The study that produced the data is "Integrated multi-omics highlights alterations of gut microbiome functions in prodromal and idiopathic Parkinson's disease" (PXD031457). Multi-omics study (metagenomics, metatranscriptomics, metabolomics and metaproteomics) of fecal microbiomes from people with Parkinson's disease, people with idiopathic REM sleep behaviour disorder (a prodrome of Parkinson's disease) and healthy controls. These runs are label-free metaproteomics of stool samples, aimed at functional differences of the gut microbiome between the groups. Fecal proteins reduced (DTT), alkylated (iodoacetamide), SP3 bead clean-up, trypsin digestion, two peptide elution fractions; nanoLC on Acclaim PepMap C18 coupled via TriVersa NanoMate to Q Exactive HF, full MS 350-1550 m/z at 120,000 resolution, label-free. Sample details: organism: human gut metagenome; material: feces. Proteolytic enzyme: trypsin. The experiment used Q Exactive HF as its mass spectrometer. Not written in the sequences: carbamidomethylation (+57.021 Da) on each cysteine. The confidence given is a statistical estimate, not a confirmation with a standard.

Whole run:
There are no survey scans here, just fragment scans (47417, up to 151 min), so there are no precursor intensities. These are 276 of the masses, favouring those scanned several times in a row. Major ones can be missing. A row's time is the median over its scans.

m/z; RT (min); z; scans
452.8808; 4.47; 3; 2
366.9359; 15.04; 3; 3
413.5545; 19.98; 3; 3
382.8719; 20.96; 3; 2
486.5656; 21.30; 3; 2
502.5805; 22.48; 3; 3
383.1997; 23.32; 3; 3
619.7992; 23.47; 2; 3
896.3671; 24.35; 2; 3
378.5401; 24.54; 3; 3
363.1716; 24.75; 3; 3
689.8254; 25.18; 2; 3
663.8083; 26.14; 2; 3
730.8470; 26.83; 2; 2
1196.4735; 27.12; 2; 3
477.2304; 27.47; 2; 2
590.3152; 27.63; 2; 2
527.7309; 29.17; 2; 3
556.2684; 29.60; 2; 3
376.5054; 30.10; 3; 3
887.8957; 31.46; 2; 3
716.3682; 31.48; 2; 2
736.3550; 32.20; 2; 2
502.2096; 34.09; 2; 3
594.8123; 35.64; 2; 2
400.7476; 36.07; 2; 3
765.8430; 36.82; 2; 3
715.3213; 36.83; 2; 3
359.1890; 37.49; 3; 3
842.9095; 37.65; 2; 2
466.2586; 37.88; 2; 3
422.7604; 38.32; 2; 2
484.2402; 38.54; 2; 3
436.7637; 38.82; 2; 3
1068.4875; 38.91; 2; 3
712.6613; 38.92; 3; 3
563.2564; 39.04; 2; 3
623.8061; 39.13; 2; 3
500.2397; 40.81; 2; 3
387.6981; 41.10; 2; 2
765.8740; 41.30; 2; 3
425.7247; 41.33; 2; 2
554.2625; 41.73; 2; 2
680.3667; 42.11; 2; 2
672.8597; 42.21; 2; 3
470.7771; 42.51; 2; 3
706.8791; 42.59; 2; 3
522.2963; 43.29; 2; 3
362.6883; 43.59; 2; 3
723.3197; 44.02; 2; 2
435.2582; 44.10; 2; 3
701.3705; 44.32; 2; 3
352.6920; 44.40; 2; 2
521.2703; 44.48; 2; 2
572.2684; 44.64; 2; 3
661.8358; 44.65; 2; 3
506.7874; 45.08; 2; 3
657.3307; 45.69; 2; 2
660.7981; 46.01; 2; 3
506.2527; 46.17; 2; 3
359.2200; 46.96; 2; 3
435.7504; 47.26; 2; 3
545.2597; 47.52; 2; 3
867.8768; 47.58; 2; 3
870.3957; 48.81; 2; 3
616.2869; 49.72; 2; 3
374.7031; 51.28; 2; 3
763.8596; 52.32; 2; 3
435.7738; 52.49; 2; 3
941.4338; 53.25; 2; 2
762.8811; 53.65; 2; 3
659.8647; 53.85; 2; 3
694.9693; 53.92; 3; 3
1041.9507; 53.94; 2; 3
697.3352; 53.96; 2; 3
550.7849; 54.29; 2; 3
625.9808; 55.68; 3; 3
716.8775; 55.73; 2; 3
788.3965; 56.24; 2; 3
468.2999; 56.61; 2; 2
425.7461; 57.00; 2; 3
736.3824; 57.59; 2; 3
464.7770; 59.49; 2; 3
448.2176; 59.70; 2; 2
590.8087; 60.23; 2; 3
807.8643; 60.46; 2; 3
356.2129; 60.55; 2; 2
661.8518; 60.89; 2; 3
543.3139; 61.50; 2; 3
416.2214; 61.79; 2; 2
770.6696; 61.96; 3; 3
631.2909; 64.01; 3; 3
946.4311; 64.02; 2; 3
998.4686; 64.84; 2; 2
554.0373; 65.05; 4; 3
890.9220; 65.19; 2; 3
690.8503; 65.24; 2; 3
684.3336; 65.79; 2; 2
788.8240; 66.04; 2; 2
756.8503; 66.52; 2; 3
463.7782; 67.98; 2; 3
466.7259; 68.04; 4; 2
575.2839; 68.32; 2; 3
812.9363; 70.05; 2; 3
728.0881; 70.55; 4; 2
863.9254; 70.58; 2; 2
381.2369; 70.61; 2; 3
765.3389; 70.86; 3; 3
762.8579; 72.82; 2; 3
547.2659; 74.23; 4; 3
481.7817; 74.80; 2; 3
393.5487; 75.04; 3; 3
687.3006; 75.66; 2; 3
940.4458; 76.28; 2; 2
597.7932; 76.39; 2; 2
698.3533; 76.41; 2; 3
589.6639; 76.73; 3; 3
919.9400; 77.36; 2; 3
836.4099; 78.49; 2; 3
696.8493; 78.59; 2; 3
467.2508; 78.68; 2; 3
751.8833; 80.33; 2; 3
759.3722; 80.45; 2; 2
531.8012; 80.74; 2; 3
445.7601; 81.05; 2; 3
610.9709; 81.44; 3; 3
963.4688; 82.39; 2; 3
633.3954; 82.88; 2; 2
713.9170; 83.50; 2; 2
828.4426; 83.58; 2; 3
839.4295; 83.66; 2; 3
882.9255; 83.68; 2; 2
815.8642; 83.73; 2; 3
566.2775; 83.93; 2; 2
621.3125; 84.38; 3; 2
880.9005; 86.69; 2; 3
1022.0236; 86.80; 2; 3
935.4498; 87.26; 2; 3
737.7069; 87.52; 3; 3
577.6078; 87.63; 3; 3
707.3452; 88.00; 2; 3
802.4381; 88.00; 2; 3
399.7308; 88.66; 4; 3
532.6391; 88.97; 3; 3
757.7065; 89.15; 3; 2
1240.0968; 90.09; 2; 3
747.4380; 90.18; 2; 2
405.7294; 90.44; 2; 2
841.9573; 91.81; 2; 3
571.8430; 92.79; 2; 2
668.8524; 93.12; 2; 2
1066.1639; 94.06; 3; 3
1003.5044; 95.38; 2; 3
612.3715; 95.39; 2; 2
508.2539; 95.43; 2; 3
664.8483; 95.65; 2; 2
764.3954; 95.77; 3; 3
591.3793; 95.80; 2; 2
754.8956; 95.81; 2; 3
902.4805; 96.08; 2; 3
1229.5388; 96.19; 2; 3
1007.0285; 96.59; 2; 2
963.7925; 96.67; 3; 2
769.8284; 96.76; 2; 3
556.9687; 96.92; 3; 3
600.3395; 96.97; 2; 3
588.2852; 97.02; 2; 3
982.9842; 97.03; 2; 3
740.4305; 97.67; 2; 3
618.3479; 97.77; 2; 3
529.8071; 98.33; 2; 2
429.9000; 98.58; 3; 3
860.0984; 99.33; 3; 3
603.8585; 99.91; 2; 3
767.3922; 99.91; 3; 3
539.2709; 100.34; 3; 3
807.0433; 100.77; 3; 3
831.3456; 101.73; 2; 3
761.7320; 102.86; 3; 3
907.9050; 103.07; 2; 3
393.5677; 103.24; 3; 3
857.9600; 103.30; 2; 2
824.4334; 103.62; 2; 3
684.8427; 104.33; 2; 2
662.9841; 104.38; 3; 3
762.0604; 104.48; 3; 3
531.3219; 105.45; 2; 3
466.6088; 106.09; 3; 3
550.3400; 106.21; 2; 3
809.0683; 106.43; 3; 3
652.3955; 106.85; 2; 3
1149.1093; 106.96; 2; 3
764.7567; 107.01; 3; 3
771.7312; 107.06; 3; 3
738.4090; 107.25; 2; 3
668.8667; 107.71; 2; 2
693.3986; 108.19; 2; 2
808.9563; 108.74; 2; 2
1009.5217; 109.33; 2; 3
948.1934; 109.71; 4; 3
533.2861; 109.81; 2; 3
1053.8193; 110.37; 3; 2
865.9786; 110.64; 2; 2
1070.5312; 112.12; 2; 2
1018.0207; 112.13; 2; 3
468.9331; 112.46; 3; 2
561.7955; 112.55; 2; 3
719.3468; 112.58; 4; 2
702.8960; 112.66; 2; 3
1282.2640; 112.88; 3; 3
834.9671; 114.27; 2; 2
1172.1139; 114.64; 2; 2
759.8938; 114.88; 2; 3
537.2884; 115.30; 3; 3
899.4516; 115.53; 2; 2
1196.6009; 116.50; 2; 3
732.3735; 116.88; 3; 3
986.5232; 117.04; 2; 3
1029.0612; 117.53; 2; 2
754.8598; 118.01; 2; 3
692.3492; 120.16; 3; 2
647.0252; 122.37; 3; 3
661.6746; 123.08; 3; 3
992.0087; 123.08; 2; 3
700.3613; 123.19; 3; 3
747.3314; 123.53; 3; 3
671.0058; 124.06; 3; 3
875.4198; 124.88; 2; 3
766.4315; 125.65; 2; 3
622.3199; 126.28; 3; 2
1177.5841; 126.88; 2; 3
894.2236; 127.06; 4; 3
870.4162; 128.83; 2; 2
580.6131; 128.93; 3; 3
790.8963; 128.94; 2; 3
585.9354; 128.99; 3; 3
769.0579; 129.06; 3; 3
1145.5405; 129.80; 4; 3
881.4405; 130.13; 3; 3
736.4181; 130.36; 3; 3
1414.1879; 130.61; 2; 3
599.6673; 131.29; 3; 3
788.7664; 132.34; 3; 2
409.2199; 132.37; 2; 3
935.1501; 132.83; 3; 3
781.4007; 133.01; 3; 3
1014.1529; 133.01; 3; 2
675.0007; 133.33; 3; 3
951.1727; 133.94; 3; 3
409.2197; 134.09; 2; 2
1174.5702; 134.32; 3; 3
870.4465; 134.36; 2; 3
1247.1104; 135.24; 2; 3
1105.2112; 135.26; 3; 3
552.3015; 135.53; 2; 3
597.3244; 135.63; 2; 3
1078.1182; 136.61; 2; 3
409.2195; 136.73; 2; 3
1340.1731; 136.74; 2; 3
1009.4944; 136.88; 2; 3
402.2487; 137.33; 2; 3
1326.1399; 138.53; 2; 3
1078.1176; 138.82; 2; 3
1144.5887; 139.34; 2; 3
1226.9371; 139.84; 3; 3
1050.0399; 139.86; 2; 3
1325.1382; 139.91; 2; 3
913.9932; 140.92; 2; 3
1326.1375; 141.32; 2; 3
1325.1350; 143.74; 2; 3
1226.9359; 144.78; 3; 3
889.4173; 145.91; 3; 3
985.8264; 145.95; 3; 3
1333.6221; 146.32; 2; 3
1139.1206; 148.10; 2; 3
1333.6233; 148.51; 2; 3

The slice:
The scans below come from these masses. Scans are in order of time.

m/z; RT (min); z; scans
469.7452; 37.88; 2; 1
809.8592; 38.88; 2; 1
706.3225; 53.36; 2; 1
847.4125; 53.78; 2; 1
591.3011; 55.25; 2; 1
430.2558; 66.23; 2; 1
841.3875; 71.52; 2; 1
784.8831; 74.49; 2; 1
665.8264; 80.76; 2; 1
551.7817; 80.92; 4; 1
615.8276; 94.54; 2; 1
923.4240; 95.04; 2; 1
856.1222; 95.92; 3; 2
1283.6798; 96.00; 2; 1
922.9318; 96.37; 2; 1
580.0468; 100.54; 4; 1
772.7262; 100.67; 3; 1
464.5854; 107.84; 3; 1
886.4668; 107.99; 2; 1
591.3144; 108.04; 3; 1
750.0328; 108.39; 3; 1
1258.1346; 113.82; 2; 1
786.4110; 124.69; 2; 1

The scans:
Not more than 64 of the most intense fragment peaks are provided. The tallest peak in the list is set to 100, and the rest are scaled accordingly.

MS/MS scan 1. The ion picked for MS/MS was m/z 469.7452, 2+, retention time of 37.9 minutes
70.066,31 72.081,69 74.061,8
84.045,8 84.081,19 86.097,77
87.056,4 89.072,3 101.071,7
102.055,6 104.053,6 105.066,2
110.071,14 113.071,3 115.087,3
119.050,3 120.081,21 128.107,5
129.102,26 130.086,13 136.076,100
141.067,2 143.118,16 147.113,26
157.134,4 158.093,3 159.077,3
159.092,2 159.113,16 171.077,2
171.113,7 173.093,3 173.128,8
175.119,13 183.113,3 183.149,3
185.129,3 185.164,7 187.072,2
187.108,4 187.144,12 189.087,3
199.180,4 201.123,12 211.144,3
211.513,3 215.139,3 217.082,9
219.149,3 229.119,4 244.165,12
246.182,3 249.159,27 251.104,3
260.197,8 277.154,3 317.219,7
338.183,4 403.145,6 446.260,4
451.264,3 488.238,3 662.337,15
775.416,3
Peptide candidates:
#1 YLSEEGIK	0.99
Peak annotations:
* 84.045 = imm. E-H2O
* 84.081 = imm. K-NH3
* 86.097 = imm. L/I
* 102.055 = imm. E
* 129.102 = y(1)-H2O
* 130.086 = y(1)-NH3
* 136.076 = imm. Y
* 143.118 = internal GI-CO
* 147.113 = y(1)
* 159.077 = internal EG-CO
* 171.113 = internal GI
* 173.128 = internal LS-CO
* 183.113 = internal LS-H2O
* 187.072 = internal EG
* 189.087 = internal SE-CO
* 201.123 = internal LS
* 217.082 = internal SE
* 249.159 = a(2)
* 260.197 = y(2)
* 277.154 = b(2)
* 317.219 = y(3)
* 403.145 = internal SEEG
* 446.260 = y(4)
* 662.337 = y(6)
* 775.416 = y(7)

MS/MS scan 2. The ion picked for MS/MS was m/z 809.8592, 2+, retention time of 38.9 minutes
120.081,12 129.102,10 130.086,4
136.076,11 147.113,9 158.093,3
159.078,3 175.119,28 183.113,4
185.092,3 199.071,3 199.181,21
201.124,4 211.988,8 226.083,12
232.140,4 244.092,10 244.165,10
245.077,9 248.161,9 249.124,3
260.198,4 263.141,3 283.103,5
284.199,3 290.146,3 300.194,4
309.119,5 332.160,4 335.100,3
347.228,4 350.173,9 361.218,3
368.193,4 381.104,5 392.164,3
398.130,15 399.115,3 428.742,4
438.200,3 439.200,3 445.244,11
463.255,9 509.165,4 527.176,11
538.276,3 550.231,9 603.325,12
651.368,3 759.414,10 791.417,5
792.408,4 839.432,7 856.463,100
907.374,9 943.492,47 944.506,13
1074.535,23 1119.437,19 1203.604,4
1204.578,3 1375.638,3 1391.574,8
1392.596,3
Peptide candidates:
#1 ENGDEMSPGVNQSVR	0.99
Peak annotations:
* 158.093 = y(1)-NH3
* 175.119 = y(1)
* 185.092 = internal SP
* 226.083 = b(2)-H2O
* 244.092 = b(2)
* 245.077 = internal DE
* 283.103 = b(3)-H2O
* 361.218 = y(3)
* 368.193 = internal PGVN
* 398.130 = b(4)-H2O
* 399.115 = b(4)-NH3
* 428.742 = y(8)++
* 463.255 = y(9)-H2O++
* 527.176 = b(5)-H2O
* 603.325 = y(5)
* 759.414 = y(7)
* 839.432 = y(8)-NH3
* 856.463 = y(8)
* 943.492 = y(9)
* 1074.535 = y(10)
* 1375.638 = y(13)

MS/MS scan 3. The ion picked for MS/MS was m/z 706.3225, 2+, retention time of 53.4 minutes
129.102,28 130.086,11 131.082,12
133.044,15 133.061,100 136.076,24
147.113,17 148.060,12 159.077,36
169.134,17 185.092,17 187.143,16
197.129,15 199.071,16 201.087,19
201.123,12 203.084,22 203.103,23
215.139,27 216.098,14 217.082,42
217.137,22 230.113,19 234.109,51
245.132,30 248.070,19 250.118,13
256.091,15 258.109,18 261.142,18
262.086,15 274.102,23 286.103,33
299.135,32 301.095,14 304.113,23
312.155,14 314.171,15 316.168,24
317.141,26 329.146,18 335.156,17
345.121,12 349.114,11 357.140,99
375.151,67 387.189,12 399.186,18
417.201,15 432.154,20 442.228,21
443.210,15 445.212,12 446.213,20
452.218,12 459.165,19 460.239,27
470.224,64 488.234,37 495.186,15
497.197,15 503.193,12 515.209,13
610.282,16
Peptide candidates:
#1 ASDTIISAASCTTN	0.99
Peak annotations:
* 131.082 = a(2)
* 133.044 = imm. C(cam)
* 133.061 = y(1)
* 159.077 = b(2)
* 185.092 = internal TT-H2O
* 187.143 = internal TI-CO
* 197.129 = internal TI-H2O
* 201.123 = internal IS
* 203.103 = internal TT
* 215.139 = internal TI
* 216.098 = y(2)-H2O
* 217.082 = y(2)-NH3
* 230.113 = internal SAA
* 234.109 = y(2)
* 248.070 = internal SC
* 256.091 = b(3)-H2O
* 262.086 = internal CT
* 274.102 = b(3)
* 286.103 = internal SDT-H2O
* 304.113 = internal SDT
* 317.141 = y(3)-H2O
* 335.156 = y(3)
* 357.140 = b(4)-H2O
* 375.151 = b(4)
* 417.201 = internal SDTI
* 460.239 = a(5)
* 470.224 = b(5)-H2O
* 488.234 = b(5)
* 495.186 = y(4)

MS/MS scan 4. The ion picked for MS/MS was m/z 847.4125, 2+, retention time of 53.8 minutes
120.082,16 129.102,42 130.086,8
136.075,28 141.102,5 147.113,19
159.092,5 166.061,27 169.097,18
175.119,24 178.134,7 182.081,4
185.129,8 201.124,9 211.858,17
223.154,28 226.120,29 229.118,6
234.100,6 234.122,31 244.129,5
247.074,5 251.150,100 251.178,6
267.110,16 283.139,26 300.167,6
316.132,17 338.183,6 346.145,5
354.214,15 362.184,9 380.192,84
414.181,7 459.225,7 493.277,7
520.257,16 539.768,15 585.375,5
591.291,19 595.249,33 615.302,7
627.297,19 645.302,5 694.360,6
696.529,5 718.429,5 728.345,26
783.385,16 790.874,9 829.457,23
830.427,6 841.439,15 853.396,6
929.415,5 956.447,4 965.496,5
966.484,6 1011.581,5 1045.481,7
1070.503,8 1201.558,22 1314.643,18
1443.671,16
Peptide candidates:
#1 LHEIMNDIHANCVK	0.99
Peak annotations:
* 129.102 = y(1)-H2O
* 130.086 = y(1)-NH3
* 147.113 = y(1)
* 201.124 = internal DI-CO
* 223.154 = a(2)
* 229.118 = internal DI
* 251.150 = b(2)
* 267.110 = internal HE
* 362.184 = b(3)-H2O
* 380.192 = b(3)
* 493.277 = b(4)
* 520.257 = y(4)
* 591.291 = y(5)
* 728.345 = y(6)
* 790.874 = y(13)++
* 841.439 = y(7)
* 853.396 = b(7)
* 956.447 = y(8)
* 966.484 = b(8)
* 1070.503 = y(9)
* 1201.558 = y(10)
* 1314.643 = y(11)
* 1443.671 = y(12)

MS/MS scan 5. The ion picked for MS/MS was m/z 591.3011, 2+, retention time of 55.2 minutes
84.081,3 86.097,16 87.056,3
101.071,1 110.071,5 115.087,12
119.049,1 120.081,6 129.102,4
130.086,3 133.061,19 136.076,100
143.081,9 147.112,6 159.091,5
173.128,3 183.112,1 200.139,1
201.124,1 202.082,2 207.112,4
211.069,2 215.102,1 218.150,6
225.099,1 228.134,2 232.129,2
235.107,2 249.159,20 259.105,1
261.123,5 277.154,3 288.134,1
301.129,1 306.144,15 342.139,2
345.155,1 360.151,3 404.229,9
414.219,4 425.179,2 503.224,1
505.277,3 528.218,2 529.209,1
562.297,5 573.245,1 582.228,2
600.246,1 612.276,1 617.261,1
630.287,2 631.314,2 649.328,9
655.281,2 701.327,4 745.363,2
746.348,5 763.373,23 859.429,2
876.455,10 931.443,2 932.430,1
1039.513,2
Peptide candidates:
#1 AAYINSGTWAK	0.99
Peak annotations:
* 84.081 = imm. K-NH3
* 86.097 = imm. L/I
* 87.056 = imm. N
* 115.087 = a(2)
* 129.102 = y(1)-H2O
* 130.086 = y(1)-NH3
* 136.076 = imm. Y
* 143.081 = b(2)
* 147.112 = y(1)
* 159.091 = imm. W
* 200.139 = y(2)-H2O
* 201.124 = y(2)-NH3
* 202.082 = internal NS
* 207.112 = internal AY-CO
* 218.150 = y(2)
* 228.134 = internal IN
* 235.107 = internal AY
* 249.159 = internal YI-CO
* 259.105 = internal NSG
* 277.154 = internal YI
* 288.134 = b(3)-H2O
* 306.144 = b(3)
* 345.155 = internal GTW
* 360.151 = internal NSGT
* 404.229 = y(3)
* 505.277 = y(4)
* 562.297 = y(5)
* 631.314 = y(6)-H2O
* 649.328 = y(6)
* 745.363 = y(7)-H2O
* 746.348 = y(7)-NH3
* 763.373 = y(7)
* 859.429 = y(8)-NH3
* 876.455 = y(8)
* 1039.513 = y(9)

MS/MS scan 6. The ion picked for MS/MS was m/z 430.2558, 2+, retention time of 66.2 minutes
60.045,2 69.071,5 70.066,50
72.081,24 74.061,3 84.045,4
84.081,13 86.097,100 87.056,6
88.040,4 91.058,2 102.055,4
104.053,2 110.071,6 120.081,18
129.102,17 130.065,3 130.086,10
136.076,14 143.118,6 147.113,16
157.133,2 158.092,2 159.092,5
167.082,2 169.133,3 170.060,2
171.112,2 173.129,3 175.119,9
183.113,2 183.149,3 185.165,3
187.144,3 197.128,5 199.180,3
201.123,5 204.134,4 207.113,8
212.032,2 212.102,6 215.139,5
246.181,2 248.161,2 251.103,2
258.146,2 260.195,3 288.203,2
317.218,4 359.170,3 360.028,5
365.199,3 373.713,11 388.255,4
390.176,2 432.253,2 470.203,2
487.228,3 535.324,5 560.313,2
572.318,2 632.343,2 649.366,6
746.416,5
Peptide candidates:
#1 IPNFAGIK	0.99
Peak annotations:
* 70.066 = imm. P
* 84.081 = imm. K-NH3
* 86.097 = imm. L/I
* 87.056 = imm. N
* 120.081 = imm. F
* 129.102 = y(1)-H2O
* 130.086 = y(1)-NH3
* 143.118 = internal GI-CO
* 147.113 = y(1)
* 171.112 = internal GI
* 183.149 = a(2)
* 212.102 = internal PN
* 260.195 = y(2)
* 317.218 = y(3)
* 359.170 = internal PNF
* 365.199 = y(7)-NH3++
* 373.713 = y(7)++
* 388.255 = y(4)
* 390.176 = internal NFAG
* 487.228 = internal PNFAG
* 535.324 = y(5)
* 632.343 = y(6)-NH3
* 649.366 = y(6)
* 746.416 = y(7)

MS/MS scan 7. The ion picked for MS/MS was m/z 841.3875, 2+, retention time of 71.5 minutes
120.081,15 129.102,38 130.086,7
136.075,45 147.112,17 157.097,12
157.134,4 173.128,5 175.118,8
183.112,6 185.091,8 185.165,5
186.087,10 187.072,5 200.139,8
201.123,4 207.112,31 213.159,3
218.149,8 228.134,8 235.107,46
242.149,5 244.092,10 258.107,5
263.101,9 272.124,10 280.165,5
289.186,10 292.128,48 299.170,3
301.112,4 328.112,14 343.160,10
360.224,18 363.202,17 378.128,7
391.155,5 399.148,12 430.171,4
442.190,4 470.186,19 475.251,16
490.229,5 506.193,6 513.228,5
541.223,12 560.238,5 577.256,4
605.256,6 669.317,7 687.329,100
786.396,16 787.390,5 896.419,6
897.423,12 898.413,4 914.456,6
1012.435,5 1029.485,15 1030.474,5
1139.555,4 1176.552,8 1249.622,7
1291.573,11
Peptide candidates:
#1 YAGVDFDQVPDDAAAK	0.99
Peak annotations:
* 120.081 = imm. F
* 129.102 = y(1)-H2O
* 130.086 = y(1)-NH3
* 136.075 = imm. Y
* 147.112 = y(1)
* 157.097 = internal GV
* 187.072 = internal DA
* 200.139 = y(2)-H2O
* 201.123 = y(2)-NH3
* 207.112 = a(2)
* 218.149 = y(2)
* 228.134 = internal QV
* 235.107 = b(2)
* 244.092 = internal DQ
* 258.107 = internal DAA
* 263.101 = internal DF
* 272.124 = internal GVD
* 289.186 = y(3)
* 292.128 = b(3)
* 328.112 = internal PDD
* 343.160 = internal DQV
* 360.224 = y(4)
* 378.128 = internal DFD
* 399.148 = internal PDDA
* 470.186 = internal PDDAA
* 475.251 = y(5)
* 490.229 = internal FDQV
* 541.223 = internal PDDAAA
* 669.317 = y(7)-H2O
* 687.329 = y(7)
* 786.396 = y(8)
* 897.423 = y(9)-NH3
* 914.456 = y(9)
* 1029.485 = y(10)
* 1176.552 = y(11)
* 1291.573 = y(12)

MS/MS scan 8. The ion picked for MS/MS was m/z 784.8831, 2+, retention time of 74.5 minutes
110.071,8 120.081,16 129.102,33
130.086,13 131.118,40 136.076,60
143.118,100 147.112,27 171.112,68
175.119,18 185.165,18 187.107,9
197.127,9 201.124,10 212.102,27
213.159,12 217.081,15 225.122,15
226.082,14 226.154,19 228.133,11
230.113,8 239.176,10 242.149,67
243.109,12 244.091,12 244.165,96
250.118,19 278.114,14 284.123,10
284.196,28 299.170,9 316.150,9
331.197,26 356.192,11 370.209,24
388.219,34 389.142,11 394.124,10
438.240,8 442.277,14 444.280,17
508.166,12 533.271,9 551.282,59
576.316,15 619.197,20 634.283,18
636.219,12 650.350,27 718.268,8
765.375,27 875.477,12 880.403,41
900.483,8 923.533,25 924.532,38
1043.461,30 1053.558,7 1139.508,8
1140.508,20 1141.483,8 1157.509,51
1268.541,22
Peptide candidates:
#1 GILQNYDDVYGSPK	0.99
Peak annotations:
* 129.102 = y(1)-H2O
* 130.086 = y(1)-NH3
* 136.076 = imm. Y
* 143.118 = a(2)
* 147.112 = y(1)
* 171.112 = b(2)
* 226.154 = y(2)-H2O
* 242.149 = internal LQ
* 243.109 = internal QN
* 244.165 = y(2)
* 250.118 = internal NY-CO
* 278.114 = internal NY
* 284.196 = b(3)
* 331.197 = y(3)
* 356.192 = internal LQN
* 370.209 = y(4)-H2O
* 388.219 = y(4)
* 394.124 = internal YDD
* 508.166 = internal NYDD
* 533.271 = y(5)-H2O
* 551.282 = y(5)
* 634.283 = y(11)-H2O++
* 650.350 = y(6)
* 765.375 = y(7)
* 880.403 = y(8)
* 1043.461 = y(9)
* 1139.508 = y(10)-H2O
* 1157.509 = y(10)
* 1268.541 = y(11)-NH3

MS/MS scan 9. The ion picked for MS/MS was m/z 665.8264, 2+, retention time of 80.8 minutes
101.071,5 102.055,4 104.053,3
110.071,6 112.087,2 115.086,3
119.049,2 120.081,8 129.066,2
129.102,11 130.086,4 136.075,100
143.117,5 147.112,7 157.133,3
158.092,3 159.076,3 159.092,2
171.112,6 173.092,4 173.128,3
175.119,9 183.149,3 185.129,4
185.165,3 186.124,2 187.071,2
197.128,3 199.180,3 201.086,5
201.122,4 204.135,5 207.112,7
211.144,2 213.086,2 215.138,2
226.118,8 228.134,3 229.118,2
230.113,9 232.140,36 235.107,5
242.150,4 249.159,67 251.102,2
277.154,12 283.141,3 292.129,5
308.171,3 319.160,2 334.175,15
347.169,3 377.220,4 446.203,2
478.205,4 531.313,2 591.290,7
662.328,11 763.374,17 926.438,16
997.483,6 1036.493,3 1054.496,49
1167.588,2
Peptide candidates:
#1 YIGAYTALMDGR	0.99
Peak annotations:
* 101.071 = internal GA-CO
* 104.053 = imm. M
* 112.087 = imm. R-NH3
* 129.066 = internal GA
* 136.075 = imm. Y
* 143.117 = internal IG-CO
* 157.133 = internal AL-CO
* 158.092 = y(1)-NH3
* 171.112 = internal IG
* 173.092 = internal TA
* 175.119 = y(1)
* 185.129 = internal AL
* 207.112 = internal AY-CO
* 232.140 = y(2)
* 235.107 = internal AY
* 242.150 = internal IGA
* 249.159 = a(2)
* 277.154 = b(2)
* 292.129 = internal GAY
* 334.175 = b(3)
* 347.169 = y(3)
* 478.205 = y(4)
* 591.290 = y(5)
* 662.328 = y(6)
* 763.374 = y(7)
* 926.438 = y(8)
* 997.483 = y(9)
* 1036.493 = y(10)-H2O
* 1054.496 = y(10)
* 1167.588 = y(11)

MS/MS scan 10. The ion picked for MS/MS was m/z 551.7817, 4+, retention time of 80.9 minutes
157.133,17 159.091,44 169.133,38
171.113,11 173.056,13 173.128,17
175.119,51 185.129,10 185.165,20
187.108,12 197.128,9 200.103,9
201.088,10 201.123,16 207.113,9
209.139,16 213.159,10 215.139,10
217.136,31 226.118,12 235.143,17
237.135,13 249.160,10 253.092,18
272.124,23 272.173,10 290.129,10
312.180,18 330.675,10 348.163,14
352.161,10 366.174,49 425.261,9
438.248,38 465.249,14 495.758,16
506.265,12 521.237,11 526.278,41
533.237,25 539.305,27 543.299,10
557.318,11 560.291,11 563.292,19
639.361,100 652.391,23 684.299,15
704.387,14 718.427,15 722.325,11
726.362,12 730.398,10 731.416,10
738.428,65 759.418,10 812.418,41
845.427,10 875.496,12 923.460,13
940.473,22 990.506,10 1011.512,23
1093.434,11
Peptide candidates:
#1 GDVYPTHGLGPVAQCLNIHR	0.99
Peak annotations:
* 173.056 = b(2)
* 175.119 = y(1)
* 272.124 = b(3)
* 312.180 = y(2)
* 425.261 = y(3)
* 506.265 = y(8)++
* 539.305 = y(4)
* 563.292 = internal PTHGLG
* 652.391 = y(5)
* 812.418 = y(6)
* 923.460 = y(7)-NH3
* 940.473 = y(7)
* 1011.512 = y(8)

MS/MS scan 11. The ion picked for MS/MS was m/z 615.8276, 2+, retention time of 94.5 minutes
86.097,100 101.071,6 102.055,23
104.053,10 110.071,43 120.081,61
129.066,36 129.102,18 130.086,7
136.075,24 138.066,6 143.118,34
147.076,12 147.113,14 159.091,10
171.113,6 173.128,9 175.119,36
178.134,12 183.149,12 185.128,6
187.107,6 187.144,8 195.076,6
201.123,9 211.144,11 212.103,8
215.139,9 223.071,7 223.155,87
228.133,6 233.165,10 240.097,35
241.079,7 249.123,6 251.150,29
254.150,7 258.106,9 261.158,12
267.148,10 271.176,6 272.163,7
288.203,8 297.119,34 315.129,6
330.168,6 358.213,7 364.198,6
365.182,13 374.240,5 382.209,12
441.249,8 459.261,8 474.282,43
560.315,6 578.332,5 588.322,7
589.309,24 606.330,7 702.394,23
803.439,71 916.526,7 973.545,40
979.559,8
Peptide candidates:
#1 EQGITLDWIR	0.99
Peak annotations:
* 86.097 = imm. L/I
* 101.071 = imm. Q
* 102.055 = a(1)
* 143.118 = internal GI-CO
* 159.091 = imm. W
* 171.113 = internal GI
* 175.119 = y(1)
* 187.144 = internal IT-CO
* 215.139 = internal IT
* 240.097 = b(2)-H2O
* 241.079 = b(2)-NH3
* 258.106 = b(2)
* 271.176 = y(2)-NH3
* 288.203 = y(2)
* 297.119 = b(3)-H2O
* 315.129 = b(3)
* 330.168 = internal TLD
* 474.282 = y(3)
* 589.309 = y(4)
* 702.394 = y(5)
* 803.439 = y(6)
* 916.526 = y(7)
* 973.545 = y(8)

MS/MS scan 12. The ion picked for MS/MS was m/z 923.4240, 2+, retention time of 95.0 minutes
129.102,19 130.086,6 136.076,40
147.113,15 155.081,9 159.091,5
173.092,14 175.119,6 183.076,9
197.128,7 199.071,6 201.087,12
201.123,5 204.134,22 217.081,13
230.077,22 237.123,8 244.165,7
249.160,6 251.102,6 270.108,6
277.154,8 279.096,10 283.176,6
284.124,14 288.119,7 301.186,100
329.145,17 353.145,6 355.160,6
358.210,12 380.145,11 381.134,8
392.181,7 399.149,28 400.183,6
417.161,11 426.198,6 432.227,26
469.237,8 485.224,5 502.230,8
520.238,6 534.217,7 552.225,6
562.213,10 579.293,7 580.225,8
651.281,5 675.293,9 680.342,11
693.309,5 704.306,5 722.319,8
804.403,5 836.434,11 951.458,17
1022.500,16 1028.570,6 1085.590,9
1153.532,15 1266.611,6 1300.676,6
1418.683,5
Peptide candidates:
#1 EATDYLMAN(deam)GVTFMPGK	0.99
Peak annotations:
* 129.102 = y(1)-H2O
* 130.086 = y(1)-NH3
* 136.076 = imm. Y
* 147.113 = y(1)
* 155.081 = internal PG
* 173.092 = a(2)
* 183.076 = b(2)-H2O
* 199.071 = internal TD-H2O
* 201.087 = b(2)
* 201.123 = internal VT
* 204.134 = y(2)
* 217.081 = internal TD
* 249.160 = internal YL-CO
* 251.102 = internal DY-CO
* 270.108 = internal ATD-H2O
* 277.154 = internal YL
* 279.096 = internal DY
* 283.176 = y(3)-H2O
* 284.124 = b(3)-H2O
* 288.119 = internal ATD
* 301.186 = y(3)
* 380.145 = internal TDY
* 392.181 = internal DYL
* 399.149 = b(4)-H2O
* 417.161 = b(4)
* 432.227 = y(4)
* 562.213 = b(5)-H2O
* 579.293 = y(5)
* 580.225 = b(5)
* 675.293 = b(6)-H2O
* 680.342 = y(6)
* 693.309 = b(6)
* 836.434 = y(8)
* 951.458 = y(9)
* 1022.500 = y(10)
* 1153.532 = y(11)
* 1266.611 = y(12)

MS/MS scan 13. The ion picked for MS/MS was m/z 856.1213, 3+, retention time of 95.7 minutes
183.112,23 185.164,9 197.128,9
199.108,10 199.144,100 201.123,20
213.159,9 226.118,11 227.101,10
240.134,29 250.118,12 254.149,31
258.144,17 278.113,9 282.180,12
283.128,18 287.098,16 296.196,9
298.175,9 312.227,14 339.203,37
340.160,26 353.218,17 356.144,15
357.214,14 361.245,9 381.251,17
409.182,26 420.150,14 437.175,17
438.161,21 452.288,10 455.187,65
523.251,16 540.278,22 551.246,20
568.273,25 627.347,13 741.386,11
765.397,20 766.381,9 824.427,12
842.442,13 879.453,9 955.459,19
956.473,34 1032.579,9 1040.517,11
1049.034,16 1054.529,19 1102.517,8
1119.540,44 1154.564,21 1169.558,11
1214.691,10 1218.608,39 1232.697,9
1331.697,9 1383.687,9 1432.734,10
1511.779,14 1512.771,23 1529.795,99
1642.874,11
Peptide candidates:
#1 VVISAPAGNDLPTIVYNTNHETLK	0.99
Peak annotations:
* 183.112 = internal IS-H2O
* 185.164 = internal VI-CO
* 199.108 = internal PT
* 199.144 = b(2)
* 201.123 = internal IS
* 213.159 = internal VI
* 226.118 = internal PAG
* 240.134 = internal APA
* 250.118 = internal YN-CO
* 278.113 = internal YN
* 287.098 = internal GND
* 312.227 = b(3)
* 340.160 = internal PAGN
* 361.245 = y(3)
* 381.251 = b(4)-H2O
* 452.288 = b(5)-H2O
* 455.187 = internal PAGND
* 568.273 = internal PAGNDL
* 627.347 = y(5)
* 741.386 = y(6)
* 765.397 = y(13)++
* 824.427 = y(7)-H2O
* 842.442 = y(7)
* 879.453 = y(15)++
* 956.473 = y(8)
* 1040.517 = y(19)-NH3++
* 1049.034 = y(19)++
* 1102.517 = y(9)-NH3
* 1119.540 = y(9)
* 1218.608 = y(10)
* 1331.697 = y(11)
* 1432.734 = y(12)
* 1511.779 = y(13)-H2O
* 1512.771 = y(13)-NH3
* 1529.795 = y(13)
* 1642.874 = y(14)

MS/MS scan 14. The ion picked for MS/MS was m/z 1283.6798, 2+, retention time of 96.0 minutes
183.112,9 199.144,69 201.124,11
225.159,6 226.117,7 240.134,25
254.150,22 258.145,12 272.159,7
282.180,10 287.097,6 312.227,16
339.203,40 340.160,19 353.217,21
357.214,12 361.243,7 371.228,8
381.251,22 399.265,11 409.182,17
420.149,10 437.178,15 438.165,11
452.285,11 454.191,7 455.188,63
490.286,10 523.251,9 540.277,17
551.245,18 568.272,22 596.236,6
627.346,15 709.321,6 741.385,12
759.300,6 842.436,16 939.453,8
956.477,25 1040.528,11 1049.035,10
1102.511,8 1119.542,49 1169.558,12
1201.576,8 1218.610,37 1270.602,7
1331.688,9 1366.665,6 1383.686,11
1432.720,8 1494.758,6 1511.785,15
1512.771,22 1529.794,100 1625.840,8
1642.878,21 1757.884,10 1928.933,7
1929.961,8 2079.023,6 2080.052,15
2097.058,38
Same neutral mass as scan 13, at another charge and at about the same time. Shared peaks include scan 13's y(7), y(8), y(9), y(10), y(11), y(13), y(14) and y(19)++.
Peptide candidates:
#1 VVISAPAGNDLPTIVYNTNHETLK	0.99
Peak annotations:
* 183.112 = internal IS-H2O
* 199.144 = b(2)
* 201.124 = internal IS
* 226.117 = internal PAG
* 240.134 = internal APA
* 254.150 = internal ISA-H2O
* 272.159 = internal ISA
* 287.097 = internal GND
* 312.227 = b(3)
* 340.160 = internal PAGN
* 361.243 = y(3)
* 371.228 = internal VISA
* 381.251 = b(4)-H2O
* 452.285 = b(5)-H2O
* 455.188 = internal PAGND
* 490.286 = y(4)
* 568.272 = internal PAGNDL
* 627.346 = y(5)
* 741.385 = y(6)
* 842.436 = y(7)
* 939.453 = y(8)-NH3
* 956.477 = y(8)
* 1040.528 = y(19)-NH3++
* 1049.035 = y(19)++
* 1102.511 = y(9)-NH3
* 1119.542 = y(9)
* 1201.576 = y(10)-NH3
* 1218.610 = y(10)
* 1331.688 = y(11)
* 1511.785 = y(13)-H2O
* 1512.771 = y(13)-NH3
* 1529.794 = y(13)
* 1625.840 = y(14)-NH3
* 1642.878 = y(14)
* 2097.058 = y(19)

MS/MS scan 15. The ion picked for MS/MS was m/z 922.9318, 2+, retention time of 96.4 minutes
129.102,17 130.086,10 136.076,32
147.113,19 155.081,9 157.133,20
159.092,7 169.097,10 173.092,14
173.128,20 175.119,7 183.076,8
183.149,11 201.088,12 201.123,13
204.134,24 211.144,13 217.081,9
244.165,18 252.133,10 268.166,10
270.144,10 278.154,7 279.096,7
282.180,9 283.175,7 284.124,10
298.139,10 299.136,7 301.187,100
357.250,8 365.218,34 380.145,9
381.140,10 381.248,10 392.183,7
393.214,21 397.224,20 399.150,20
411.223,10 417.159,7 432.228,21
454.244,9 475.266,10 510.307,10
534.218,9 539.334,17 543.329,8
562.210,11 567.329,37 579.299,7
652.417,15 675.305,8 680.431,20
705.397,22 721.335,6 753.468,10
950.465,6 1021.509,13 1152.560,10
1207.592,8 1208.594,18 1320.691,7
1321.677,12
Relative to scan 12, this peptide measures about 0.98 Da lighter. Shared peaks include that scan's b(2), b(4), y(1), y(2), y(3), y(4) and y(5). Moved by the same mass: that scan's y(9) to 950.465, y(10) to 1021.509, y(11) to 1152.560.
Peptide candidates:
#1 EATDYLMANGVTFMPGK	0.99
Peak annotations:
* 129.102 = y(1)-H2O
* 130.086 = y(1)-NH3
* 136.076 = imm. Y
* 147.113 = y(1)
* 173.092 = a(2)
* 183.076 = b(2)-H2O
* 201.088 = b(2)
* 204.134 = y(2)
* 283.175 = y(3)-H2O
* 284.124 = b(3)-H2O
* 301.187 = y(3)
* 380.145 = internal TDY
* 392.183 = internal DYL
* 399.150 = b(4)-H2O
* 417.159 = b(4)
* 432.228 = y(4)
* 562.210 = b(5)-H2O
* 579.299 = y(5)
* 675.305 = b(6)-H2O
* 950.465 = y(9)
* 1021.509 = y(10)
* 1152.560 = y(11)

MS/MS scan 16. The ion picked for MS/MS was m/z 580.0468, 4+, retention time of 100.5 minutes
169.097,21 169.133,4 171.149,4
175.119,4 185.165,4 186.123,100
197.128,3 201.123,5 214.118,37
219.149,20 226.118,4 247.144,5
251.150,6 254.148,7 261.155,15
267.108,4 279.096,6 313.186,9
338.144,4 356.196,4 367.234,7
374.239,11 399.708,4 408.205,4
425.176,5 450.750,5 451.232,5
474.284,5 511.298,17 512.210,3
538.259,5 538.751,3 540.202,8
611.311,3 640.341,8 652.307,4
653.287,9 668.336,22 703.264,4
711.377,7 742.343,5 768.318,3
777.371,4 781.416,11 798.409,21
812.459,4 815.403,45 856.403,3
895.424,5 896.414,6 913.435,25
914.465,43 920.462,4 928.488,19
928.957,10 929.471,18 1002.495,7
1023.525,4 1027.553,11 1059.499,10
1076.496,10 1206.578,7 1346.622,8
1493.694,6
Peptide candidates:
#1 NVVFGIRPEDIYDSAEHLNK selected as M+1	0.99
Peak annotations:
* 186.123 = a(2)
* 214.118 = b(2)
* 219.149 = internal VF-CO
* 247.144 = internal VF
* 251.150 = internal HL
* 261.155 = y(2)
* 267.108 = internal EH
* 279.096 = internal YD
* 313.186 = b(3)
* 338.144 = internal AEH
* 356.196 = y(6)++
* 374.239 = y(3)
* 399.708 = y(7)++
* 425.176 = internal SAEH
* 451.232 = internal AEHL
* 474.284 = internal FGIR
* 511.298 = y(4)
* 538.751 = y(9)++
* 640.341 = y(5)
* 711.377 = y(6)
* 798.409 = y(7)
* 895.424 = y(8)-H2O
* 896.414 = y(8)-NH3
* 913.435 = y(8)
* 928.957 = y(16)++
* 1002.495 = y(17)++
* 1076.496 = y(9)

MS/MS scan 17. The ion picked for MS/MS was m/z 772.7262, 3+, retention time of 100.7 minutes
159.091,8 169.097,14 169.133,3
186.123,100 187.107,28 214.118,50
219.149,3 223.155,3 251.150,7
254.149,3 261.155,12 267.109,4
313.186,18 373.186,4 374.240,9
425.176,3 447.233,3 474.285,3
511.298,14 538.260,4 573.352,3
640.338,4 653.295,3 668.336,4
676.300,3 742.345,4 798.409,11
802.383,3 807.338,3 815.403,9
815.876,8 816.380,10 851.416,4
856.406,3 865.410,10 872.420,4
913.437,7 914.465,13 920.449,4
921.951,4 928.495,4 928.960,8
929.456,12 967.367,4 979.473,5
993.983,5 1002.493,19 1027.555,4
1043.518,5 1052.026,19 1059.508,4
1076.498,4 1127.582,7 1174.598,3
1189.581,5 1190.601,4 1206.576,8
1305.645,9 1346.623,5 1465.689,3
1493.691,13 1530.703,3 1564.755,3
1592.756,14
Peptide candidates:
#1 NVVFGIRPEDIYDSAEHLNK	0.99
Peak annotations:
* 186.123 = a(2)
* 214.118 = b(2)
* 223.155 = internal HL-CO
* 251.150 = internal HL
* 261.155 = y(2)
* 267.109 = internal EH
* 313.186 = b(3)
* 374.240 = y(3)
* 425.176 = internal SAEH
* 474.285 = internal FGIR
* 511.298 = y(4)
* 640.338 = y(5)
* 798.409 = y(7)
* 913.437 = y(8)
* 920.449 = y(16)-NH3++
* 928.960 = y(16)++
* 929.456 = y(16)++ isotope
* 993.983 = y(17)-NH3++
* 1002.493 = y(17)++
* 1043.518 = y(18)-NH3++
* 1052.026 = y(18)++
* 1076.498 = y(9)
* 1127.582 = b(10)
* 1189.581 = y(10)
* 1530.703 = y(13)

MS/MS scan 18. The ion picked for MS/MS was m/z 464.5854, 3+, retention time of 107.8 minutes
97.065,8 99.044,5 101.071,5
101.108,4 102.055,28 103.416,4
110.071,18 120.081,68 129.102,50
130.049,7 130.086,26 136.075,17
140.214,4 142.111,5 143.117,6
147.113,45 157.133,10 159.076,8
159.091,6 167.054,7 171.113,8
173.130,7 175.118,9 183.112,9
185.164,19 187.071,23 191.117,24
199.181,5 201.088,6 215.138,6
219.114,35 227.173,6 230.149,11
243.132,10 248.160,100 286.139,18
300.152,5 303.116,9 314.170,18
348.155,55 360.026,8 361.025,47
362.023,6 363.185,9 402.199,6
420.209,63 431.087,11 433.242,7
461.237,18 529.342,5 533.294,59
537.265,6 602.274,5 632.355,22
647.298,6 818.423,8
Peptide candidates:
#1 FAELLGEVLGDTK	0.99
Peak annotations:
* 101.108 = imm. K
* 102.055 = imm. E
* 120.081 = imm. F
* 129.102 = y(1)-H2O
* 130.086 = y(1)-NH3
* 143.117 = internal LG-CO
* 147.113 = y(1)
* 159.076 = internal GE-CO
* 171.113 = internal LG
* 187.071 = internal GE
* 191.117 = a(2)
* 199.181 = internal LL-CO
* 201.088 = internal AE
* 215.138 = internal EL-CO
* 219.114 = b(2)
* 227.173 = internal LL
* 230.149 = y(2)-H2O
* 243.132 = internal EL
* 248.160 = y(2)
* 286.139 = internal GEV
* 314.170 = internal AEL
* 348.155 = b(3)
* 363.185 = y(3)
* 402.199 = y(4)-H2O
* 420.209 = y(4)
* 433.242 = a(4)
* 461.237 = b(4)
* 533.294 = y(5)
* 632.355 = y(6)
* 818.423 = y(8)

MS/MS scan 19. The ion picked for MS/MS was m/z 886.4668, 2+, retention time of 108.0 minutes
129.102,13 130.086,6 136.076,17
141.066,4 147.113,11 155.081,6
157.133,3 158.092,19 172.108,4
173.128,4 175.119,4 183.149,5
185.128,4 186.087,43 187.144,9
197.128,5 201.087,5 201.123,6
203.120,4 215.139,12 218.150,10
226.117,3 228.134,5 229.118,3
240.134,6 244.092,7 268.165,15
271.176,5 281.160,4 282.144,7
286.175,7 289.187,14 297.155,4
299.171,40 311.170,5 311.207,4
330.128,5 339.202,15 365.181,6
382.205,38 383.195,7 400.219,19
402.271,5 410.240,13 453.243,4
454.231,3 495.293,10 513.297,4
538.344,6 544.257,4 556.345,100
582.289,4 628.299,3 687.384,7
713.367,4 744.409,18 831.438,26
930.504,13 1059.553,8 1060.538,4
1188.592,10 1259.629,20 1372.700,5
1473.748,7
Peptide candidates:
#1 NAITIAEEVSGMPGLAAK	0.99
Peak annotations:
* 129.102 = y(1)-H2O
* 130.086 = y(1)-NH3
* 147.113 = y(1)
* 155.081 = internal PG
* 157.133 = internal AI-CO
* 158.092 = a(2)
* 185.128 = internal AI
* 186.087 = b(2)
* 187.144 = internal IT-CO
* 197.128 = internal IT-H2O
* 201.087 = internal AE
* 201.123 = y(2)-NH3
* 215.139 = internal IT
* 218.150 = y(2)
* 229.118 = internal EV
* 268.165 = internal PGL
* 271.176 = a(3)
* 281.160 = b(3)-H2O
* 282.144 = b(3)-NH3
* 286.175 = internal AIT
* 289.187 = y(3)
* 299.171 = b(3)
* 330.128 = internal AEE
* 339.202 = internal PGLA
* 382.205 = b(4)-H2O
* 383.195 = b(4)-NH3
* 400.219 = b(4)
* 402.271 = y(4)
* 410.240 = internal PGLAA
* 495.293 = b(5)-H2O
* 556.345 = y(6)
* 687.384 = y(7)
* 744.409 = y(8)
* 831.438 = y(9)
* 930.504 = y(10)
* 1059.553 = y(11)
* 1188.592 = y(12)
* 1259.629 = y(13)
* 1372.700 = y(14)
* 1473.748 = y(15)

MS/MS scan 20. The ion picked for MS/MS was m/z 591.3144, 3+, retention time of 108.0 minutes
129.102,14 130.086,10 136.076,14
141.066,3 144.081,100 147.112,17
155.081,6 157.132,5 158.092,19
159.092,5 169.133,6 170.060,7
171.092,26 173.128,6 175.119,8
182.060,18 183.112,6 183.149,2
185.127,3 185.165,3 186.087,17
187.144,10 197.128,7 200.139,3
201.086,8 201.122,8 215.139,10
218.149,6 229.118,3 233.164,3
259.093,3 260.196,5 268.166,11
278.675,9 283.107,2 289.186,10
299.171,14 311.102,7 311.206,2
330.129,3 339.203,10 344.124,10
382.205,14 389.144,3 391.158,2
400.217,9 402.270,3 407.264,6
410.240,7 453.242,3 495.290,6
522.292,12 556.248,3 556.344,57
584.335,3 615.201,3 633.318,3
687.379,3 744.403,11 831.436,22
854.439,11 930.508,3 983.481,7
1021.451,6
Same neutral mass as scan 19, at another charge and at about the same time. The peaks in common include scan 19's y(2), y(3), y(4), y(6), y(7), y(8), y(9) and y(10).
Peptide candidates:
#1 NAITIAEEVSGMPGLAAK	0.99
Peak annotations:
* 129.102 = y(1)-H2O
* 130.086 = y(1)-NH3
* 147.112 = y(1)
* 158.092 = a(2)
* 186.087 = b(2)
* 200.139 = y(2)-H2O
* 201.122 = y(2)-NH3
* 218.149 = y(2)
* 268.166 = internal PGL
* 278.675 = y(6)++
* 289.186 = y(3)
* 299.171 = b(3)
* 330.129 = internal AEE
* 339.203 = internal PGLA
* 382.205 = b(4)-H2O
* 400.217 = b(4)
* 402.270 = y(4)
* 410.240 = internal PGLAA
* 495.290 = b(5)-H2O
* 556.344 = y(6)
* 584.335 = b(6)
* 687.379 = y(7)
* 744.403 = y(8)
* 831.436 = y(9)
* 930.508 = y(10)

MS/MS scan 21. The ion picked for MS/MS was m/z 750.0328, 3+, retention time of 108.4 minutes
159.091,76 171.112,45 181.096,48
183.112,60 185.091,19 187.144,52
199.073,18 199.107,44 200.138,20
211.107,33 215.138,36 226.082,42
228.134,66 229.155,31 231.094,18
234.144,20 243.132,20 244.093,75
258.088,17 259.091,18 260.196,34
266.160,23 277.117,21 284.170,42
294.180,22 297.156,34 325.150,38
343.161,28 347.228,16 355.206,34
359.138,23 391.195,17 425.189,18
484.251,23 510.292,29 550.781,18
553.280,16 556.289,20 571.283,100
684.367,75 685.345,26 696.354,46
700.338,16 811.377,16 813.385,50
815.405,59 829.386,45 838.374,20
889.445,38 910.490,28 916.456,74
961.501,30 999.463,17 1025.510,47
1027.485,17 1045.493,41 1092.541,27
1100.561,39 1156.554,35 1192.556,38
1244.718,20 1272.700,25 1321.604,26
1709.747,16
Peptide candidates:
#1 LNPTLGTTEEFETMISEAHK	0.99
Peak annotations:
* 200.138 = a(2)
* 211.107 = b(2)-NH3
* 228.134 = b(2)
* 266.160 = y(2)-H2O
* 284.170 = y(2)
* 355.206 = y(3)
* 484.251 = y(4)
* 553.280 = y(5)-H2O
* 571.283 = y(5)
* 684.367 = y(6)
* 815.405 = y(7)
* 916.456 = y(8)
* 1027.485 = y(9)-H2O
* 1045.493 = y(9)
* 1192.556 = y(10)
* 1321.604 = y(11)
* 1709.747 = y(15)

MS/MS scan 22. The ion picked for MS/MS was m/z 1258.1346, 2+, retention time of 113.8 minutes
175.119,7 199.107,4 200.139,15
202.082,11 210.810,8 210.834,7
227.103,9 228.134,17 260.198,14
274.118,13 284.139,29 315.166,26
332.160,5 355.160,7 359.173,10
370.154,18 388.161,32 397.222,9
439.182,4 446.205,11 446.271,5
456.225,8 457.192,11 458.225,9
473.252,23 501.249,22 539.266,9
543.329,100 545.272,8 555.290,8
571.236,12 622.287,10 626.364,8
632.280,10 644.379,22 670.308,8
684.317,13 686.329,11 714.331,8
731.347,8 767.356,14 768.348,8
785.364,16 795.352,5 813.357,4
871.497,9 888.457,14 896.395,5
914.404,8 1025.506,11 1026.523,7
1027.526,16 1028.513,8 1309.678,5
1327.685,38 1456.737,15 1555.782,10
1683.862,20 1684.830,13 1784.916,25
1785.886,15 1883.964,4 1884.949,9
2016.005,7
Peptide candidates:
#1 WSNIMVTGAVEPTEENLTPWIK	0.99
Peak annotations:
* 199.107 = internal PT
* 200.139 = internal NI-CO
* 202.082 = internal SN
* 227.103 = internal EP
* 228.134 = internal NI
* 260.198 = y(2)
* 274.118 = b(2)
* 284.139 = internal PW
* 315.166 = internal SNI
* 359.173 = internal NIM
* 370.154 = b(3)-H2O
* 388.161 = b(3)
* 397.222 = internal PWI
* 446.205 = internal SNIM
* 446.271 = y(3)
* 457.192 = internal EPTE
* 458.225 = internal ENLT
* 473.252 = a(4)
* 501.249 = b(4)
* 543.329 = y(4)
* 571.236 = internal PTEEN
* 626.364 = y(5)-H2O
* 632.280 = b(5)
* 644.379 = y(5)
* 684.317 = internal PTEENL
* 714.331 = b(6)-NH3
* 731.347 = b(6)
* 871.497 = y(7)
* 1309.678 = y(11)-H2O
* 1327.685 = y(11)
* 1456.737 = y(12)
* 1555.782 = y(13)
* 1683.862 = y(15)
* 1784.916 = y(16)
* 1883.964 = y(17)

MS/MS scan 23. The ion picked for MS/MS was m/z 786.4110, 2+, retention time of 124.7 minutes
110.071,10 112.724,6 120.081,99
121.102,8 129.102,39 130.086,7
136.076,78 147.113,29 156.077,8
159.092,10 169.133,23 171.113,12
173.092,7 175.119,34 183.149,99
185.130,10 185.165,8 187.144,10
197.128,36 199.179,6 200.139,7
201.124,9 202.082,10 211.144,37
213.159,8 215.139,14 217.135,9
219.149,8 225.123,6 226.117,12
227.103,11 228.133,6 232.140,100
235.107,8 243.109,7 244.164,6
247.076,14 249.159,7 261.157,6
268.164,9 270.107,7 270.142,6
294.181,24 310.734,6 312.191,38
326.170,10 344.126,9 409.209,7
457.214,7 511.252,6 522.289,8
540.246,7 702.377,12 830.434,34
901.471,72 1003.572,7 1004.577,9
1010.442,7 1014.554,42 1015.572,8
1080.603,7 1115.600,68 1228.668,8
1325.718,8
Peptide candidates:
#1 MDPITLAQEIIDGR	0.99
Peak annotations:
* 175.119 = y(1)
* 232.140 = y(2)
* 247.076 = b(2)
* 294.181 = internal PIT-H2O
* 312.191 = internal PIT
* 326.170 = internal DPI
* 344.126 = b(3)
* 457.214 = b(4)
* 540.246 = b(5)-H2O
* 702.377 = y(6)
* 830.434 = y(7)
* 901.471 = y(8)
* 1014.554 = y(9)
* 1115.600 = y(10)

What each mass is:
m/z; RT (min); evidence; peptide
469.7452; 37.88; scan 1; YLSEEGIK
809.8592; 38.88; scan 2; ENGDEMSPGVNQSVR
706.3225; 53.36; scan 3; ASDTIISAASCTTN
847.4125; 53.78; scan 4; LHEIMNDIHANCVK
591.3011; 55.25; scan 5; AAYINSGTWAK
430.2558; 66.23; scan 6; IPNFAGIK
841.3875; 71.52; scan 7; YAGVDFDQVPDDAAAK
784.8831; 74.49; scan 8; GILQNYDDVYGSPK
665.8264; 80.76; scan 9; YIGAYTALMDGR
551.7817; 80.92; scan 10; GDVYPTHGLGPVAQCLNIHR
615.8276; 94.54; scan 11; EQGITLDWIR
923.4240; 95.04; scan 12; EATDYLMAN(deam)GVTFMPGK
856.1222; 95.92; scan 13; VVISAPAGNDLPTIVYNTNHETLK
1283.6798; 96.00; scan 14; VVISAPAGNDLPTIVYNTNHETLK
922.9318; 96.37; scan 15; EATDYLMANGVTFMPGK
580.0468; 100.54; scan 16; NVVFGIRPEDIYDSAEHLNK selected as M+1
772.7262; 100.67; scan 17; NVVFGIRPEDIYDSAEHLNK
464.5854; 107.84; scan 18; FAELLGEVLGDTK
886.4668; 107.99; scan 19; NAITIAEEVSGMPGLAAK
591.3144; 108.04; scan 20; NAITIAEEVSGMPGLAAK
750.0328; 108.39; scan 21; LNPTLGTTEEFETMISEAHK
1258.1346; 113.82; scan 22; WSNIMVTGAVEPTEENLTPWIK
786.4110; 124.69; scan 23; MDPITLAQEIIDGR